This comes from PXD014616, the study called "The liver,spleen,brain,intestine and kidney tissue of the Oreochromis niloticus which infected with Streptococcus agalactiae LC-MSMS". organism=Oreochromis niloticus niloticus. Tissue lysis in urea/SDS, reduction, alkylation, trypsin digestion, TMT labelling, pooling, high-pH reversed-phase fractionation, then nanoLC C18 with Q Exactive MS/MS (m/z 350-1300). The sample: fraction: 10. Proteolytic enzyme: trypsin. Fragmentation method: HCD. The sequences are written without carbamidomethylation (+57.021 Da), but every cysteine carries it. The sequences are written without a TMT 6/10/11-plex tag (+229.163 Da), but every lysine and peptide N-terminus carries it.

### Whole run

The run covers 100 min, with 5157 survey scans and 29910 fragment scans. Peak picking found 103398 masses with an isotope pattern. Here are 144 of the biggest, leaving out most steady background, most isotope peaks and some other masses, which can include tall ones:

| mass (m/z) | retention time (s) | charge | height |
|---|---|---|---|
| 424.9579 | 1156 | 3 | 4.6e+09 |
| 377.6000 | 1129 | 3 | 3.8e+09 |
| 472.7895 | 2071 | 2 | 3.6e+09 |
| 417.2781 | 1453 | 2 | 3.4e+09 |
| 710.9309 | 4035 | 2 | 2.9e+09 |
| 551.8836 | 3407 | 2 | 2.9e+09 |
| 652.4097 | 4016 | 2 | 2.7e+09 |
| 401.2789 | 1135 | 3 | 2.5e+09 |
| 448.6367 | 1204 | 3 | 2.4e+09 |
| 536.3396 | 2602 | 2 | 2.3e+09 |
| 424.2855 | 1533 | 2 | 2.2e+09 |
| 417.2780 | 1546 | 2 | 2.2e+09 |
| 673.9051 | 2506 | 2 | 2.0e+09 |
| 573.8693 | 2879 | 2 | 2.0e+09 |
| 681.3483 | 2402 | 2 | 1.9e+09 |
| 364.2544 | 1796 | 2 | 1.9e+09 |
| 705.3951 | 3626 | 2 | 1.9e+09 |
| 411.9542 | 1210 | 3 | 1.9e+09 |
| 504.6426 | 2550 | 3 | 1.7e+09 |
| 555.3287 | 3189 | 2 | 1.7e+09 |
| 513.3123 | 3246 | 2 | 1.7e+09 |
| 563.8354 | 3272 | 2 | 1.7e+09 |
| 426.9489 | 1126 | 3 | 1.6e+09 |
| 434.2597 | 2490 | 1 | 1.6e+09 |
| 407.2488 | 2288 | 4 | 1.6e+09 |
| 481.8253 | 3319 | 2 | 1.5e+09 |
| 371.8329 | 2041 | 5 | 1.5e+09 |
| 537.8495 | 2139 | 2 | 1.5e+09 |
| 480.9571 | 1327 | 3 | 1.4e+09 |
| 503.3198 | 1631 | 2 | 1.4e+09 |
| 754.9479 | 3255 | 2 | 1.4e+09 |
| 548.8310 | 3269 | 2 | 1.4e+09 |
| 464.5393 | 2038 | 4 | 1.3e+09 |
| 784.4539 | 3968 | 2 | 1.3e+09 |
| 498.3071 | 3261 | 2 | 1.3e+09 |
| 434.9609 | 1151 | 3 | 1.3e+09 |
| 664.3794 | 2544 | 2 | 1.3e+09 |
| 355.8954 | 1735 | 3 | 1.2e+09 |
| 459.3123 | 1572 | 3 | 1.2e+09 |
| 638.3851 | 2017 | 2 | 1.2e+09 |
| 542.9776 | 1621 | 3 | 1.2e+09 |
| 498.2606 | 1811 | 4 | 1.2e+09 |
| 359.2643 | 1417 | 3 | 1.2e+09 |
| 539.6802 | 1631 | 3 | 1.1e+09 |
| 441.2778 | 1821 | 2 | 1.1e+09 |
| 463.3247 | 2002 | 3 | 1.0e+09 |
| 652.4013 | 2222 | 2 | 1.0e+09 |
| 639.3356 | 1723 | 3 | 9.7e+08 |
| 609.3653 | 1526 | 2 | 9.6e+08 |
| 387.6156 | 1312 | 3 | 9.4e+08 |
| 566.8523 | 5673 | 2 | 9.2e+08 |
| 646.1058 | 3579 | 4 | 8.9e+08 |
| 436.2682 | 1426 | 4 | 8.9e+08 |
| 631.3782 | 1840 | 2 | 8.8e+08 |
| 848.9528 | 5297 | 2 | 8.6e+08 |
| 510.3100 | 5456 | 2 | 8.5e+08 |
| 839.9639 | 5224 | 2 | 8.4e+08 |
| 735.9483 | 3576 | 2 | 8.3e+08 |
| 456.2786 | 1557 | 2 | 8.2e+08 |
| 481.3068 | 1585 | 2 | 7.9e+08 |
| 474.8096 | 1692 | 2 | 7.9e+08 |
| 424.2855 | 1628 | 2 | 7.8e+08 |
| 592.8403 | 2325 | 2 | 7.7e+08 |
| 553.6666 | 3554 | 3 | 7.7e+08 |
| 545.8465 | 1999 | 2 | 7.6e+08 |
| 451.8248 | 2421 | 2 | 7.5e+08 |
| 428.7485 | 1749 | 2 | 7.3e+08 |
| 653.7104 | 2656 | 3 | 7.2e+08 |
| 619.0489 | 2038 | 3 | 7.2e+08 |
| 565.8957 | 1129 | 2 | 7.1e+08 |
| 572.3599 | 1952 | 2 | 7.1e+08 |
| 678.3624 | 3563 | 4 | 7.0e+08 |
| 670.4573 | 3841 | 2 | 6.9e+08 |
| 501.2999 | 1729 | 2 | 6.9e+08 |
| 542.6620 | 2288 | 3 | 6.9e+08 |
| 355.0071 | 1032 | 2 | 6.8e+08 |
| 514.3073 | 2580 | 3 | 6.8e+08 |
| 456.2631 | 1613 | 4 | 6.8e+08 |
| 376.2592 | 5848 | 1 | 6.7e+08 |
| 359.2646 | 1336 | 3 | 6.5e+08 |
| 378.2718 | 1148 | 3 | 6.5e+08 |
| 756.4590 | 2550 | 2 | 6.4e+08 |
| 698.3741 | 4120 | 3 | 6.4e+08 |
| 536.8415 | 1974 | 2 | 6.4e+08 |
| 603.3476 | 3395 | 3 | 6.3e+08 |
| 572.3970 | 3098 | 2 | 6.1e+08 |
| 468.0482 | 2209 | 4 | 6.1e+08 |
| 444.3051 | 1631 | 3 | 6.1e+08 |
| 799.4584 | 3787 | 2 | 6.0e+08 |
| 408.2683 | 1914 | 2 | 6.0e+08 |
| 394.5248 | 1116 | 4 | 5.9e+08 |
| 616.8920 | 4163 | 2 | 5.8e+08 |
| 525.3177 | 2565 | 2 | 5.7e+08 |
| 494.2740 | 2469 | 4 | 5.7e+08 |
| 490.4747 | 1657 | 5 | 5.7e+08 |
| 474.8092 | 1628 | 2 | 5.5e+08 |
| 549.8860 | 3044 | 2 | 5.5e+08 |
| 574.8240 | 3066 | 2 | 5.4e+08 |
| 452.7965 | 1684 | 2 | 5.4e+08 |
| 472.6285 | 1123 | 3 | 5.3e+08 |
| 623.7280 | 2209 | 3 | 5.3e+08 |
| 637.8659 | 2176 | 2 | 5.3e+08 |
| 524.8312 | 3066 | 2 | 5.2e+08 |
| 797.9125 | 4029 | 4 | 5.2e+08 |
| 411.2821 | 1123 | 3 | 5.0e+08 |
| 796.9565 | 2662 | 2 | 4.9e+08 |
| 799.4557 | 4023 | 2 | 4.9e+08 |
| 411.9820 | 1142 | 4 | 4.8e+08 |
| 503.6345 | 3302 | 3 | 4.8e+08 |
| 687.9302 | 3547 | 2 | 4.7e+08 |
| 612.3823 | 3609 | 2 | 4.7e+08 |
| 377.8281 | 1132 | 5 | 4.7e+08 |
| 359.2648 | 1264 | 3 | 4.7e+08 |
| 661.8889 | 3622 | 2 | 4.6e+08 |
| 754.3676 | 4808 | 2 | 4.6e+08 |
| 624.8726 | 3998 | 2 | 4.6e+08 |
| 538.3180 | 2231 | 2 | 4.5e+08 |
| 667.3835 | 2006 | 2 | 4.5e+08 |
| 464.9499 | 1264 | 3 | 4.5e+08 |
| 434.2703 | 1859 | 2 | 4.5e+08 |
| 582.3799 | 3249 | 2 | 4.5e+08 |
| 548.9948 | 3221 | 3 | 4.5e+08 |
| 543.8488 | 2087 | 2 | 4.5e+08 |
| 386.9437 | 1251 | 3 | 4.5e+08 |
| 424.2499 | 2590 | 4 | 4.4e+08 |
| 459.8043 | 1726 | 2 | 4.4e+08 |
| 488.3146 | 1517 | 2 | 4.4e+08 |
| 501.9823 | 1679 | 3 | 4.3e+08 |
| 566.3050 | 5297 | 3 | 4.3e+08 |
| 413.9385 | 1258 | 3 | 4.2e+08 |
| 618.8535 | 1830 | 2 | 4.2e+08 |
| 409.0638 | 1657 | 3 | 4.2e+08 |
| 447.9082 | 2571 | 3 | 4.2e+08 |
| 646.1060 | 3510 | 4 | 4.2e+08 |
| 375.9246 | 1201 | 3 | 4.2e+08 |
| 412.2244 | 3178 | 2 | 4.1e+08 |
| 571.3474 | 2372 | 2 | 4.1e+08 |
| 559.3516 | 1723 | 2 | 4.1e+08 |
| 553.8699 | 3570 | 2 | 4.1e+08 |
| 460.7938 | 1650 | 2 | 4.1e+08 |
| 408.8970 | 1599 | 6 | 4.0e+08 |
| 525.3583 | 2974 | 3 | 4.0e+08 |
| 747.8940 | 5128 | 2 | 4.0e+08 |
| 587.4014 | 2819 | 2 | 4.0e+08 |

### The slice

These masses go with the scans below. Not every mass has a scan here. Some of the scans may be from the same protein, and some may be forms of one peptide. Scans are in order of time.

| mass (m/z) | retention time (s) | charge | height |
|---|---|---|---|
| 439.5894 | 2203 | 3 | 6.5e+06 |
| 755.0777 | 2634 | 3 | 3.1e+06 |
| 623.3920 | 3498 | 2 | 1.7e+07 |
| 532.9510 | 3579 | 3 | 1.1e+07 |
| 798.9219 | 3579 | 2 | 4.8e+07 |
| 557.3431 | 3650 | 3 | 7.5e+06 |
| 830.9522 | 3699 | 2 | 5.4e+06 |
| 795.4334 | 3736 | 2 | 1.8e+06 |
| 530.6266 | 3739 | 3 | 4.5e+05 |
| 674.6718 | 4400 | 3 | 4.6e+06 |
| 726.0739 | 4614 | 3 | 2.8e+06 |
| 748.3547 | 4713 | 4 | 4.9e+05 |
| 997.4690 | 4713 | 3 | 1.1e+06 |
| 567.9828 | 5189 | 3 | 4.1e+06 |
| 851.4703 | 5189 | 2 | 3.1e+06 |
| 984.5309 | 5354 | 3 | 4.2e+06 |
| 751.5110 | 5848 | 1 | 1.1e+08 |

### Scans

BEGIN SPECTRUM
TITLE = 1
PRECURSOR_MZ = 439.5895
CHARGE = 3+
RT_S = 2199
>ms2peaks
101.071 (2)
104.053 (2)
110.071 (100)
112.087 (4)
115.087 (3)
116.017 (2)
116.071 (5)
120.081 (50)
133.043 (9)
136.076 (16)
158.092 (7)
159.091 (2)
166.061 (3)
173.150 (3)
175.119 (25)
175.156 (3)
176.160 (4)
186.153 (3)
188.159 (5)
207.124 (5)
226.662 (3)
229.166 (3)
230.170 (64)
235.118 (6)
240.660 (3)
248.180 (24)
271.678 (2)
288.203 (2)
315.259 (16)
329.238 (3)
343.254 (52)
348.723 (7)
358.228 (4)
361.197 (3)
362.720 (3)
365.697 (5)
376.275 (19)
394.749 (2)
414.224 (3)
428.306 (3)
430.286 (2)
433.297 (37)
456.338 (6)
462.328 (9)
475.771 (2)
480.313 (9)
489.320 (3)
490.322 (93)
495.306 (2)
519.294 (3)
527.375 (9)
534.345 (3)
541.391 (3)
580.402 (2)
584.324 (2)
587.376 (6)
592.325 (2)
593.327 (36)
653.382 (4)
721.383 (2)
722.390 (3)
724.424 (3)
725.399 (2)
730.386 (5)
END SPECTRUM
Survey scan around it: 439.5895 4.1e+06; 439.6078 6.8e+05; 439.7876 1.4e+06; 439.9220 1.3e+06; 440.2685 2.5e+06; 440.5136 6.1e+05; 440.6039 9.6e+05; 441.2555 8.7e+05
Annotated peaks: y1 = 376.275, y2 = 433.297, y3 = 593.327, y4 = 730.386, y4²⁺ = 365.697, y5²⁺ = 414.224, b1 = 343.254, b2 = 490.322, b3 = 587.376, b4²⁺ = 362.720, a1 = 315.259, a2 = 462.328, internal PH-CO = 207.124, internal PH = 235.118, imm(H) = 110.071, imm(F) = 120.081, imm(C(cam)) = 133.043, whole tag = 230.170
Potential peptides:
1. LFPHCGK [99%]
Source protein: V-type proton ATPase subunit (ATP6V0D1, A0A669BAP2)

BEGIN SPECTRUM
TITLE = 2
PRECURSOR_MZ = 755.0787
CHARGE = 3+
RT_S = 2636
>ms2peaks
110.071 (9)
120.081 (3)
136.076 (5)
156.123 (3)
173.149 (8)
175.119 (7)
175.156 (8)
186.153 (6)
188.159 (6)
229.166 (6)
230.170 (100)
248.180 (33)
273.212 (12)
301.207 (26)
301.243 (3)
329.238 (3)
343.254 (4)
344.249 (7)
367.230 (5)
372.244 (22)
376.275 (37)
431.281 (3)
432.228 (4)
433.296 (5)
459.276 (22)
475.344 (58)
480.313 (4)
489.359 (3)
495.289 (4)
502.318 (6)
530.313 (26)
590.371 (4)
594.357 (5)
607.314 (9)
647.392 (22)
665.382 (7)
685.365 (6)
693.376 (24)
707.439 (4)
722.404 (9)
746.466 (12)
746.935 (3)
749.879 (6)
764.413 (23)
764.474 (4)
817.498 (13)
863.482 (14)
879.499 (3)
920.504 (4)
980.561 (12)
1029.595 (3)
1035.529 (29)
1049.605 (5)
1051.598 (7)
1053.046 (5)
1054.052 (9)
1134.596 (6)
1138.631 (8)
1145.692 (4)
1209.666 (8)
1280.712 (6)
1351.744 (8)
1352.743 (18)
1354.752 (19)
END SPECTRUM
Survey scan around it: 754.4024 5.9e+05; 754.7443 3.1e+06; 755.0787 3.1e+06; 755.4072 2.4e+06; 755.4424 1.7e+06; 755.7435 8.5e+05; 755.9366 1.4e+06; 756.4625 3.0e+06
Annotated peaks: y1 = 376.275, y2 = 489.359, y5 = 764.474, y6 = 879.499, y8 = 1049.605, b1 = 329.238, b9²⁺ = 607.314, b12²⁺ = 749.879, y5-H2O = 746.466, b4-NH3 = 685.365, a1 = 301.243, whole tag = 230.170
Potential peptides:
1. VCGRPPTTDGIDSSTLK isolated at M+1 [85%]
Source protein: Beta-2-glycoprotein 1 (APOH, I3JH21)

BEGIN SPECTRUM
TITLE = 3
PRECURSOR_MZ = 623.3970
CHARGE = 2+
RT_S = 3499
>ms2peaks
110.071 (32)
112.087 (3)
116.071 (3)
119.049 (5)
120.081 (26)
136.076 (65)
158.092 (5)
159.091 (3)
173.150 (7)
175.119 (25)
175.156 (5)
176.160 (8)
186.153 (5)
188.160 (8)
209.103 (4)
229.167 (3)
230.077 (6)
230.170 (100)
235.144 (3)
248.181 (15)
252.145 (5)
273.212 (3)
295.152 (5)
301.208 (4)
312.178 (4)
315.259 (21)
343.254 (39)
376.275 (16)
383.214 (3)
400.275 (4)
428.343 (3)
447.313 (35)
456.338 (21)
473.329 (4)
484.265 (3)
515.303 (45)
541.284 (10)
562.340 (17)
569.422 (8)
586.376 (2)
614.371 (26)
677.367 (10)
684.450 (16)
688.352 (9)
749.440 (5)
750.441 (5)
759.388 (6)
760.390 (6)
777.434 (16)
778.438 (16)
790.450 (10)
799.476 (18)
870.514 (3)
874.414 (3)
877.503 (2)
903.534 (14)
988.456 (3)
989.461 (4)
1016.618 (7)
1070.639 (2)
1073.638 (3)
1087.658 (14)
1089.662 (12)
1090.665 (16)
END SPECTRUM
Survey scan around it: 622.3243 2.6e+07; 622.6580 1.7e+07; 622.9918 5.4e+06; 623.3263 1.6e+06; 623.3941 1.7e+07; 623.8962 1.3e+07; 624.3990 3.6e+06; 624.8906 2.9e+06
Annotated peaks: y1 = 376.275, y2 = 447.313, y3 = 562.340, y4 = 677.367, y5 = 790.450, y6 = 903.534, b1 = 343.254, b2 = 456.338, b3 = 569.422, b4 = 684.450, b5 = 799.476, b6 = 870.514, a1 = 315.259, a2 = 428.343, whole tag = 230.170
Potential peptides:
1. LLLDDAK [90%]
Source protein: Serpin peptidase inhibitor, clade G (C1 inhibitor), member 1 (serping1, I3KBA8)
Another precursor seems to contribute: LGDVYVNDAFGTAHR/3 at m/z 621.99, with y1 = 175.119, y2 = 312.178, y3 = 383.214, b2 = 400.275, y4 = 484.265, b3 = 515.303, y5 = 541.284, b4 = 614.371, y6 = 688.352, y7 = 759.388, b5 = 777.434, y8 = 874.414, y9 = 988.456

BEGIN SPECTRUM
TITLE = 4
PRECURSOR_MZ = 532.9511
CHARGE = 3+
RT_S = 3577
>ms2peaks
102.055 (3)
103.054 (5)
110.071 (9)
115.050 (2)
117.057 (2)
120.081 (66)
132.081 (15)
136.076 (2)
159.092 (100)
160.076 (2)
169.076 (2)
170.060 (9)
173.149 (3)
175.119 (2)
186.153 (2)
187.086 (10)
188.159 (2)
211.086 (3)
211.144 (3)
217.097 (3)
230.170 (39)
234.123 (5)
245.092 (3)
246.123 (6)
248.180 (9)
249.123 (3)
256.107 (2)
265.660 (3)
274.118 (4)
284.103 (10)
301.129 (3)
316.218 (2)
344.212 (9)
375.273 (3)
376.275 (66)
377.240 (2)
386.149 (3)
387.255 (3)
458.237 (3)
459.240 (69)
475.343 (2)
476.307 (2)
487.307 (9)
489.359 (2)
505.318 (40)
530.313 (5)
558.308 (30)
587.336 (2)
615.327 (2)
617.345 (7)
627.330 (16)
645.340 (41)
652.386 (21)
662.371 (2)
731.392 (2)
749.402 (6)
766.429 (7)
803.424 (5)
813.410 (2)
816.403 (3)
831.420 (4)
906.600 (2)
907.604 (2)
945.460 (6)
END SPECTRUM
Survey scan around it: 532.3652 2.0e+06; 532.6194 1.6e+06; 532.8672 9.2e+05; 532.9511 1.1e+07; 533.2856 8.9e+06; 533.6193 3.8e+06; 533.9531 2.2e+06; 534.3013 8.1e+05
Annotated peaks: y1 = 376.275, y2 = 505.318, y3 = 652.386, y4 = 766.429, b1 = 344.212, b2 = 459.240, b3 = 558.308, b4 = 645.340, b5 = 831.420, b6 = 945.460, y2-H2O = 487.307, y4-NH3 = 749.402, b5-H2O = 813.410, a1 = 316.218, a3 = 530.313, a4 = 617.345, a5 = 803.424, internal SW-CO = 246.123, internal SW-H2O = 256.107, internal SW = 274.118, internal WN = 301.129, imm(E) = 102.055, imm(F) = 120.081, imm(W) = 159.092, whole tag = 230.170
Potential peptides:
1. NDVSWNFEK [99%]
Source protein: Glutathione peroxidase (GPX1, A0A669DEL6)

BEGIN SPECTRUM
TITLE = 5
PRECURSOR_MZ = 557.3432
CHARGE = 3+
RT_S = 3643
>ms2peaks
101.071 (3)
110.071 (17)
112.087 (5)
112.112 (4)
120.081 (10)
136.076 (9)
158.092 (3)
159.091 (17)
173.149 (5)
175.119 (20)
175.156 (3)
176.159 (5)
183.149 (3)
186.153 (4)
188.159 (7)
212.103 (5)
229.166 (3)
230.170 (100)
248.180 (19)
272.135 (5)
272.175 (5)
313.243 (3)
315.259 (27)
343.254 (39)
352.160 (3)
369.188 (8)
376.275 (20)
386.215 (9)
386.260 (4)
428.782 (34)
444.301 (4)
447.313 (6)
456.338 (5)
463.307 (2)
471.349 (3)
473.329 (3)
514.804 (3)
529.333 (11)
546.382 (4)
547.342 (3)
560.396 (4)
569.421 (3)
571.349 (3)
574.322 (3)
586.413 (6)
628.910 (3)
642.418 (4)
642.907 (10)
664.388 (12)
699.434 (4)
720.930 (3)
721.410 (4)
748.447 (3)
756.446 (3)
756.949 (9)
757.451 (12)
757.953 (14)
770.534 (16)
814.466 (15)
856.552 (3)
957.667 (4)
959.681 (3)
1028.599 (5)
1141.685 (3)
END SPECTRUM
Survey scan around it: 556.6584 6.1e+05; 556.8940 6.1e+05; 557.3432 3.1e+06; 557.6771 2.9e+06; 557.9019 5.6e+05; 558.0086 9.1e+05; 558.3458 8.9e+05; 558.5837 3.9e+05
Annotated peaks: y1 = 175.119, y3 = 386.215, y5 = 856.552, y5²⁺ = 428.782, y7 = 1028.599, y7²⁺ = 514.804, y8 = 1141.685, y8²⁺ = 571.349, y9²⁺ = 664.388, b1 = 343.254, b2 = 529.333, b3 = 642.418, b4 = 699.434, b5 = 814.466, b7²⁺ = 642.907, b9²⁺ = 748.447, y1-NH3 = 158.092, y2-NH3 = 272.135, y3-NH3 = 369.188, a1 = 315.259, internal PN = 212.103, internal LK = 471.349, imm(R-NH3) = 112.087, imm(W) = 159.091, whole tag = 230.170
Potential peptides:
1. IWIGDLKPNR [99%]
Source protein: Beta-2-glycoprotein 1 (APOH, I3JH21)

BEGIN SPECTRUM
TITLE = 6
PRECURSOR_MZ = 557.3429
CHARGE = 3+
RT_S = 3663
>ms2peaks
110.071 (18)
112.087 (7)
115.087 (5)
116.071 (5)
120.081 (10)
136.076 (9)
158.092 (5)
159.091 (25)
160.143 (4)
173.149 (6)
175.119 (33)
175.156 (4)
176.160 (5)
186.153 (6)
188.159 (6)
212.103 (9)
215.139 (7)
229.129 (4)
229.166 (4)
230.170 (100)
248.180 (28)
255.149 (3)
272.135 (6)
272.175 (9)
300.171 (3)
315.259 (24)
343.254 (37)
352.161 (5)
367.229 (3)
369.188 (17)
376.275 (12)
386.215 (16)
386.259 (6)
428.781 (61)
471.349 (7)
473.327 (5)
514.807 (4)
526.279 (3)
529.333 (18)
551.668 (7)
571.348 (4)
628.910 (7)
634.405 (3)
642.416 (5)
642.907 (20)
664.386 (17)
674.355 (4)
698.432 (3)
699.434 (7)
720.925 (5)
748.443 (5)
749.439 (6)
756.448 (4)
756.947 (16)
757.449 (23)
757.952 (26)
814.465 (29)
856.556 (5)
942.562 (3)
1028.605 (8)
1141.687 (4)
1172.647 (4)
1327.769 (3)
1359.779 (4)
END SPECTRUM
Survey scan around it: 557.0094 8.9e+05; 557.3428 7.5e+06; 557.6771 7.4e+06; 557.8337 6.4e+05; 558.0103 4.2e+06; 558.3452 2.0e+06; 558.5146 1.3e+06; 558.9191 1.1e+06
The same precursor as scan 5 and at about the same time. Recurring here: scan 5's y3, y5, y5²⁺, y7, y7²⁺, y8, y8²⁺ and y9²⁺.
Annotated peaks: y1 = 175.119, y3 = 386.215, y5 = 856.556, y5²⁺ = 428.781, y7 = 1028.605, y7²⁺ = 514.807, y8 = 1141.687, y8²⁺ = 571.348, y9 = 1327.769, y9²⁺ = 664.386, b1 = 343.254, b2 = 529.333, b3 = 642.416, b4 = 699.434, b5 = 814.465, b7²⁺ = 642.907, y1-NH3 = 158.092, y2-NH3 = 272.135, y3-NH3 = 369.188, a1 = 315.259, precursor-NH3³⁺ = 551.668, internal PN = 212.103, internal WI-CO = 272.175, internal WI = 300.171, internal LK = 471.349, imm(R-NH3) = 112.087, imm(W) = 159.091, whole tag = 230.170
Potential peptides:
1. IWIGDLKPNR [99%]
Source protein: Beta-2-glycoprotein 1 (APOH, I3JH21)

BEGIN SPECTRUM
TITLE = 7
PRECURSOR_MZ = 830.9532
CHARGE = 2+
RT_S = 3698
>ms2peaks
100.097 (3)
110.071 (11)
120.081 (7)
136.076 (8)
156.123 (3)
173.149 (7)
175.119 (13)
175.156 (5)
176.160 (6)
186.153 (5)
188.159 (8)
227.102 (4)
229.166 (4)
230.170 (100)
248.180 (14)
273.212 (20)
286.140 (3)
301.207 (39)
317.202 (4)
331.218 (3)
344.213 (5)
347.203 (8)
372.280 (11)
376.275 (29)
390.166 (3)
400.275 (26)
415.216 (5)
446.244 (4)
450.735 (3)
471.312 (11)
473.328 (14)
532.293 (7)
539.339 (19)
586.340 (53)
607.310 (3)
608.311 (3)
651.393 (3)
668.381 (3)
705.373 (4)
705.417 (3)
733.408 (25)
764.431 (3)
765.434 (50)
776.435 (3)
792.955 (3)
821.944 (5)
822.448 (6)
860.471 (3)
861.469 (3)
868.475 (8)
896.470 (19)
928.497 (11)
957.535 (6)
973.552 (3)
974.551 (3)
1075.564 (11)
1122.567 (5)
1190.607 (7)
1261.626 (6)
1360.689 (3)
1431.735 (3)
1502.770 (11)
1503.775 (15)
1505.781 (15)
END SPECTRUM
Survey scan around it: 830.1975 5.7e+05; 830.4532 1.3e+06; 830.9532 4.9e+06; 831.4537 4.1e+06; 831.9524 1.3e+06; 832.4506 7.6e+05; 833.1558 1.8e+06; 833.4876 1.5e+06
Annotated peaks: y1 = 376.275, y2 = 539.339, y3 = 668.381, y4 = 765.434, y5 = 928.497, y6 = 1075.564, y8 = 1261.626, y9 = 1360.689, b1 = 301.207, b2 = 400.275, b3 = 471.312, b4 = 586.340, b5 = 733.408, b6 = 896.470, b8 = 1122.567, a1 = 273.212, a2 = 372.280, a5 = 705.417, a6 = 868.475, precursor-H2O²⁺ = 821.944, internal PE = 227.102, internal VAD = 286.140, internal YPE = 390.166, imm(F) = 120.081, imm(Y) = 136.076, whole tag = 230.170, precursor-H2O²⁺ isotope = 822.448
Potential peptides:
1. AVADFYPEYK [99%]
Source protein: V-type proton ATPase subunit (ATP6V0D1, A0A669BAP2)

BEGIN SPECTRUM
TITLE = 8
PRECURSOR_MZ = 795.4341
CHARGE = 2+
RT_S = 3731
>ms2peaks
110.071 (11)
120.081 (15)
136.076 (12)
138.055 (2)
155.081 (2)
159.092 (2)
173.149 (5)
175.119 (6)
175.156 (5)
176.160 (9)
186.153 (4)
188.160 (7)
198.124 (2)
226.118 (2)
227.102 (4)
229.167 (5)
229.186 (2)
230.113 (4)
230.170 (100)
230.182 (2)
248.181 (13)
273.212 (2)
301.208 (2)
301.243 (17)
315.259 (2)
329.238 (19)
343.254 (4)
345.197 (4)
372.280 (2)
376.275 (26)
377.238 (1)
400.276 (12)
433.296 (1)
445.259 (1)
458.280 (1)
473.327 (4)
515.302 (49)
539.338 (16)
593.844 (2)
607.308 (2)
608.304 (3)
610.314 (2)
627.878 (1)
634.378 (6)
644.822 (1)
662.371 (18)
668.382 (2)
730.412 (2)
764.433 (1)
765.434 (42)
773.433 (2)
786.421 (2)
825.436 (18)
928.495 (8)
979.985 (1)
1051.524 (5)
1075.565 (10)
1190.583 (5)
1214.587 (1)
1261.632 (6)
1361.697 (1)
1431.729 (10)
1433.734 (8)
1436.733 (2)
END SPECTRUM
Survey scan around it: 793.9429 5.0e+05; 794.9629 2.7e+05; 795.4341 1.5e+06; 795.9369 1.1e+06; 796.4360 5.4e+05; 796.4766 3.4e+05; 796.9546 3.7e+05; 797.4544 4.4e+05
Relative to scan 7, the neutral mass is about 71.04 Da lighter. Shared peaks include scan 7's y1, y2, y3, y4, y5, y6 and y8. Moved by the same mass: that scan's b2 to 329.238 (b1 here), b3 to 400.276 (b2 here), b4 to 515.302 (b3 here), b5 to 662.371 (b4 here), b6 to 825.436 (b5 here).
Annotated peaks: y1 = 376.275, y2 = 539.338, y3 = 668.382, y4 = 765.434, y5 = 928.495, y6 = 1075.565, y7 = 1190.583, y8 = 1261.632, b1 = 329.238, b2 = 400.276, b3 = 515.302, b4 = 662.371, b5 = 825.436, b7 = 1051.524, b8 = 1214.587, a1 = 301.243, a2 = 372.280, a4 = 634.378, internal PE = 227.102, imm(F) = 120.081, imm(Y) = 136.076, whole tag = 230.170
Potential peptides:
1. VADFYPEYK [99%]
Source protein: V-type proton ATPase subunit (ATP6V0D1, A0A669BAP2)

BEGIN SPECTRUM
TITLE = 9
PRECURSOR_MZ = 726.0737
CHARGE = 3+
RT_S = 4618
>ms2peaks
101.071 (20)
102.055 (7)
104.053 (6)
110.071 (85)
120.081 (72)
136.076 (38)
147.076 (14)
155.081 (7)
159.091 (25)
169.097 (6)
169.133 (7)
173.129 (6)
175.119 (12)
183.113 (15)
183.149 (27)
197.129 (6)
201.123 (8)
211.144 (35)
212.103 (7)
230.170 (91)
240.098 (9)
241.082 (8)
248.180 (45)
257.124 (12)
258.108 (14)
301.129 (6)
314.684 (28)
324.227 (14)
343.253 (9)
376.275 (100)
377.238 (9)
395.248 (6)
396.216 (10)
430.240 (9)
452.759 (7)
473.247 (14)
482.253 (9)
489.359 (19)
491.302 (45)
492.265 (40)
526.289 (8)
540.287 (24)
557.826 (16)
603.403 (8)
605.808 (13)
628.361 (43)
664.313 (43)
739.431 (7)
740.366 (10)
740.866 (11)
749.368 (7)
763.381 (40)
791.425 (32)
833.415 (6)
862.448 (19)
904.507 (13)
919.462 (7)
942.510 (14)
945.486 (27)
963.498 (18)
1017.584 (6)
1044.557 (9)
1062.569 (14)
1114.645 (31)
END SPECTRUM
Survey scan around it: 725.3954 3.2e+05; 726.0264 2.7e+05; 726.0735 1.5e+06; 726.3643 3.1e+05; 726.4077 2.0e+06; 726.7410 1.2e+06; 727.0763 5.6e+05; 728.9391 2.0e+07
Annotated peaks: y1 = 376.275, y2 = 491.302, y3 = 628.361, y3²⁺ = 314.684, y4 = 791.425, y4²⁺ = 396.216, y5 = 904.507, y5²⁺ = 452.759, y6 = 1017.584, y7 = 1114.645, y7²⁺ = 557.826, b1 = 377.238, b2 = 492.265, b4 = 664.313, b5 = 763.381, b6 = 862.448, b7 = 963.498, b8 = 1062.569, b7-H2O = 945.486, b8-H2O = 1044.557, internal VP-CO = 169.133, internal VT-CO = 173.129, internal VT-H2O = 183.113, internal PL-CO = 183.149, internal VP = 197.129, internal VT = 201.123, internal PL = 211.144, internal YH = 301.129, internal PLL = 324.227, imm(H) = 110.071, imm(F) = 120.081, imm(Y) = 136.076, whole tag = 230.170
Potential peptides:
1. FN[Deamidated]GDVVTVPLLYHDK [99%]
Source protein: Serpin peptidase inhibitor, clade G (C1 inhibitor), member 1 (serping1, I3KBA8)

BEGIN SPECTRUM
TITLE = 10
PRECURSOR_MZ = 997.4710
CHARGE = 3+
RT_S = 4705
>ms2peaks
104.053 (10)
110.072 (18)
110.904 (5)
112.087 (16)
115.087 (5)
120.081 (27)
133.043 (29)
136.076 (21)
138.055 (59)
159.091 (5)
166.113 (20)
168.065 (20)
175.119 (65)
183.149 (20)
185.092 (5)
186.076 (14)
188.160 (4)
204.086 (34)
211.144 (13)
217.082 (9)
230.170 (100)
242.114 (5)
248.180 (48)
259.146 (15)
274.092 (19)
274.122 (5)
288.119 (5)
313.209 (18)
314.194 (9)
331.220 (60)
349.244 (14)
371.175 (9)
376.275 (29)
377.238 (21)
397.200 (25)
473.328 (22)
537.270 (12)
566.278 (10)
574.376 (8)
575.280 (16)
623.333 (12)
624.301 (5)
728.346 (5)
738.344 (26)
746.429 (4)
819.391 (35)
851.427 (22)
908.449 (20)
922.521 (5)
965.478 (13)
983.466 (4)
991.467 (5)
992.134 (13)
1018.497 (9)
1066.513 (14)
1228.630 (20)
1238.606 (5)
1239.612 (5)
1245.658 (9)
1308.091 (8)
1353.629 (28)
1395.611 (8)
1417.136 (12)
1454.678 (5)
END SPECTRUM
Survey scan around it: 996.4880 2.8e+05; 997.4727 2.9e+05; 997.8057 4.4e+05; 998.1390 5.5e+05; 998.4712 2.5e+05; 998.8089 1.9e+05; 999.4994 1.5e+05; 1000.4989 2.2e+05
Annotated peaks: y1 = 175.119, y2 = 331.220, y2²⁺ = 166.113, y4²⁺ = 259.146, y6²⁺ = 397.200, y10 = 1245.658, y10²⁺ = 623.333, y13²⁺ = 819.391, b1 = 377.238, b2 = 537.270, b3 = 624.301, b4 = 738.344, b5 = 851.427, b6 = 908.449, b7 = 965.478, b8 = 1066.513, b10 = 1238.606, b11 = 1353.629, b12 = 1454.678, y2-H2O = 313.209, y2-NH3 = 314.194, y8-NH3 = 1018.497, y10-NH3 = 1228.630, a1 = 349.244, precursor-H2O³⁺ = 991.467, internal PI-CO = 183.149, internal PI = 211.144, internal DT = 217.082, internal TAD = 288.119, internal CPI = 371.175, imm(M) = 104.053, imm(R-NH3) = 112.087, imm(F) = 120.081, imm(C(cam)) = 133.043, whole tag = 230.170, b10 isotope = 1239.612
Potential peptides:
1. FCSNLGGTTADTMCPILEFEADRR [99%]
Source protein: V-type proton ATPase subunit (ATP6V0D1, A0A669BAP2)

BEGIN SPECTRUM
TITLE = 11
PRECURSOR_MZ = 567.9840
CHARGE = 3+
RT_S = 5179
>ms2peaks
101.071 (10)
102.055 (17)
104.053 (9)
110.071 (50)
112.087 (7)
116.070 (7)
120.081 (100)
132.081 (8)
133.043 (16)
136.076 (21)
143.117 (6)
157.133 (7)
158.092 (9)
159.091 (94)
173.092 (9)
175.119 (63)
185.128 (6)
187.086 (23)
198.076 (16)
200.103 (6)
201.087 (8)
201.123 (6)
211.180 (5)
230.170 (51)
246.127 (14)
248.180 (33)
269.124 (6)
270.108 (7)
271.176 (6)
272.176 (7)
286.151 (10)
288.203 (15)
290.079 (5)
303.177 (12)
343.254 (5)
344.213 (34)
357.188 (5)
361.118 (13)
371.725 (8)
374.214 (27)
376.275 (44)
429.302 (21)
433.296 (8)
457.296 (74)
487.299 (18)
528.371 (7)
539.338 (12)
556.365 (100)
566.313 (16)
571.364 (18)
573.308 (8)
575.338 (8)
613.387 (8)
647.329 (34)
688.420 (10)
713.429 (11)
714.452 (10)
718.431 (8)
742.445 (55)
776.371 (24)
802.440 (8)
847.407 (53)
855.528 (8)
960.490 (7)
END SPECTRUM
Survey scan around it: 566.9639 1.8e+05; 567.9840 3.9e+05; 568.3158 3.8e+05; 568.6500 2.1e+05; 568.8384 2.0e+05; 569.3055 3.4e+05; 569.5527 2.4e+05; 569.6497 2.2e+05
Annotated peaks: y1 = 175.119, y2 = 303.177, y3 = 374.214, y4 = 487.299, y5 = 647.329, y6 = 776.371, y7 = 847.407, y8 = 960.490, b1 = 344.213, b2 = 457.296, b3 = 556.365, b4 = 742.445, b5 = 855.528, y1-NH3 = 158.092, y2-NH3 = 286.151, y3-NH3 = 357.188, b3-NH3 = 539.338, a2 = 429.302, a3 = 528.371, a4 = 714.452, internal IA-CO = 157.133, internal AE-CO = 173.092, internal IA = 185.128, internal AQ = 200.103, internal AE = 201.087, internal EC = 290.079, internal AEC = 361.118, imm(Q) = 101.071, imm(E) = 102.055, imm(R-NH3) = 112.087, imm(C(cam)) = 133.043, imm(W) = 159.091, whole tag = 230.170
Potential peptides:
1. NIVWIAECIAQR [99%]
Source protein: V-type proton ATPase subunit (ATP6V0D1, A0A669BAP2)

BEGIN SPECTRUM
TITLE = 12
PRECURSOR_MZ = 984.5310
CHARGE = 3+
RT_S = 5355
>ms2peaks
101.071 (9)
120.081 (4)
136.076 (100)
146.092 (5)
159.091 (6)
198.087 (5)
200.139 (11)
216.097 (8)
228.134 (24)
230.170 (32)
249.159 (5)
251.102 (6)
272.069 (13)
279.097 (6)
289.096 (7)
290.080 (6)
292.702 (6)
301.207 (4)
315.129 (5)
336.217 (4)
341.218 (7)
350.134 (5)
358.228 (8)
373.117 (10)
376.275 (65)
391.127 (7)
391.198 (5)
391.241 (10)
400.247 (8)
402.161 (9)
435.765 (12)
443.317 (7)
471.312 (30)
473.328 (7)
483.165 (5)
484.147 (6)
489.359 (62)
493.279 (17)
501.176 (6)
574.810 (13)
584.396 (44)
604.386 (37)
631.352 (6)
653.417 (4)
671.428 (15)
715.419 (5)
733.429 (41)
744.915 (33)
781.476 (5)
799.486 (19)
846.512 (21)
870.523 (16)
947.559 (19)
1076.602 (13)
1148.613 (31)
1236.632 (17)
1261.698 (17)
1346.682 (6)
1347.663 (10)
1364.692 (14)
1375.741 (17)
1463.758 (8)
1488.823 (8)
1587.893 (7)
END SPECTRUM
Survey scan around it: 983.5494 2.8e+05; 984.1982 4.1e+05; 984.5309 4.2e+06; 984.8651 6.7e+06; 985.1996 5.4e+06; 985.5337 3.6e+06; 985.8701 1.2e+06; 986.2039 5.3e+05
Annotated peaks: y1 = 376.275, y2 = 489.359, y3 = 604.386, y4 = 733.429, y5 = 846.512, y6 = 947.559, y7 = 1076.602, y8 = 1236.632, y9 = 1364.692, y10 = 1463.758, b1 = 301.207, b2 = 358.228, b3 = 471.312, b4 = 584.396, b5 = 671.428, b6 = 799.486, b7 = 870.523, b9 = 1148.613, b10 = 1261.698, b11 = 1375.741, b12 = 1488.823, b13 = 1587.893, y4-H2O = 715.419, y9-H2O = 1346.682, y9-NH3 = 1347.663, b5-H2O = 653.417, b6-H2O = 781.476, a3 = 443.317, internal SQ-H2O = 198.087, internal LN-CO = 200.139, internal SQ = 216.097, internal LN = 228.134, internal DY-CO = 251.102, internal CE-H2O = 272.069, internal DY = 279.097, internal QC = 289.096, internal CE = 290.080, internal QAD = 315.129, internal LNL = 341.218, internal ADY = 350.134, internal CET-H2O = 373.117, internal CET = 391.127, internal YLN = 391.198, internal SQAD = 402.161, imm(Q) = 101.071, imm(Y) = 136.076, whole tag = 230.170
Potential peptides:
1. AGILSQADYLNLVQCETLEDLK [99%]
Source protein: V-type proton ATPase subunit (ATP6V0D1, A0A669BAP2)

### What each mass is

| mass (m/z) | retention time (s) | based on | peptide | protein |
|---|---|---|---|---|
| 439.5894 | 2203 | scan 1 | LFPHCGK | ATP6V0D1 |
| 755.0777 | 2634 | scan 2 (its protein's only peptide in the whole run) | VCGRPPTTDGIDSSTLK isolated at M+1 | APOH (rests on one peptide) |
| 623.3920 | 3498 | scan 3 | LLLDDAK | serping1 |
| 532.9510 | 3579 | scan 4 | NDVSWNFEK | GPX1 |
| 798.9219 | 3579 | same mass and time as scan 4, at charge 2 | NDVSWNFEK | GPX1 |
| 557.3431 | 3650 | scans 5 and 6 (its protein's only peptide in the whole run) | IWIGDLKPNR | APOH (rests on one peptide) |
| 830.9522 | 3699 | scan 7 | AVADFYPEYK | ATP6V0D1 |
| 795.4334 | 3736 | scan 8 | VADFYPEYK | ATP6V0D1 |
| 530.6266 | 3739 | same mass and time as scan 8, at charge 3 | VADFYPEYK | ATP6V0D1 |
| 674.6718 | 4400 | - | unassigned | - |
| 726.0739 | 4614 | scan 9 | FN[Deamidated]GDVVTVPLLYHDK | serping1 |
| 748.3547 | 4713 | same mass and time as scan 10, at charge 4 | FCSNLGGTTADTMCPILEFEADRR | ATP6V0D1 |
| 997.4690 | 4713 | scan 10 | FCSNLGGTTADTMCPILEFEADRR | ATP6V0D1 |
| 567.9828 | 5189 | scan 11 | NIVWIAECIAQR | ATP6V0D1 |
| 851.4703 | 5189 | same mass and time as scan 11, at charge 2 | NIVWIAECIAQR | ATP6V0D1 |
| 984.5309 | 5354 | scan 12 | AGILSQADYLNLVQCETLEDLK | ATP6V0D1 |
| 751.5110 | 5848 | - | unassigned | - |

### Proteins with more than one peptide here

- Scans 1, 7, 8, 10, 11 and 12: 6 peptides of V-type proton ATPase subunit (ATP6V0D1, A0A669BAP2). These scans cover residues 24-45, 221-244, 265-271, 291-300 and 353-364 of its 376 residues.
- Scans 2, 5 and 6: 2 peptides of Beta-2-glycoprotein 1 (APOH, I3JH21). These scans cover residues 24-40 and 282-291 of its 365 residues.
- Scans 3 and 9: 2 peptides of Serpin peptidase inhibitor, clade G (C1 inhibitor), member 1 (serping1, I3KBA8). These scans cover residues 469-483 and 591-597 of its 653 residues.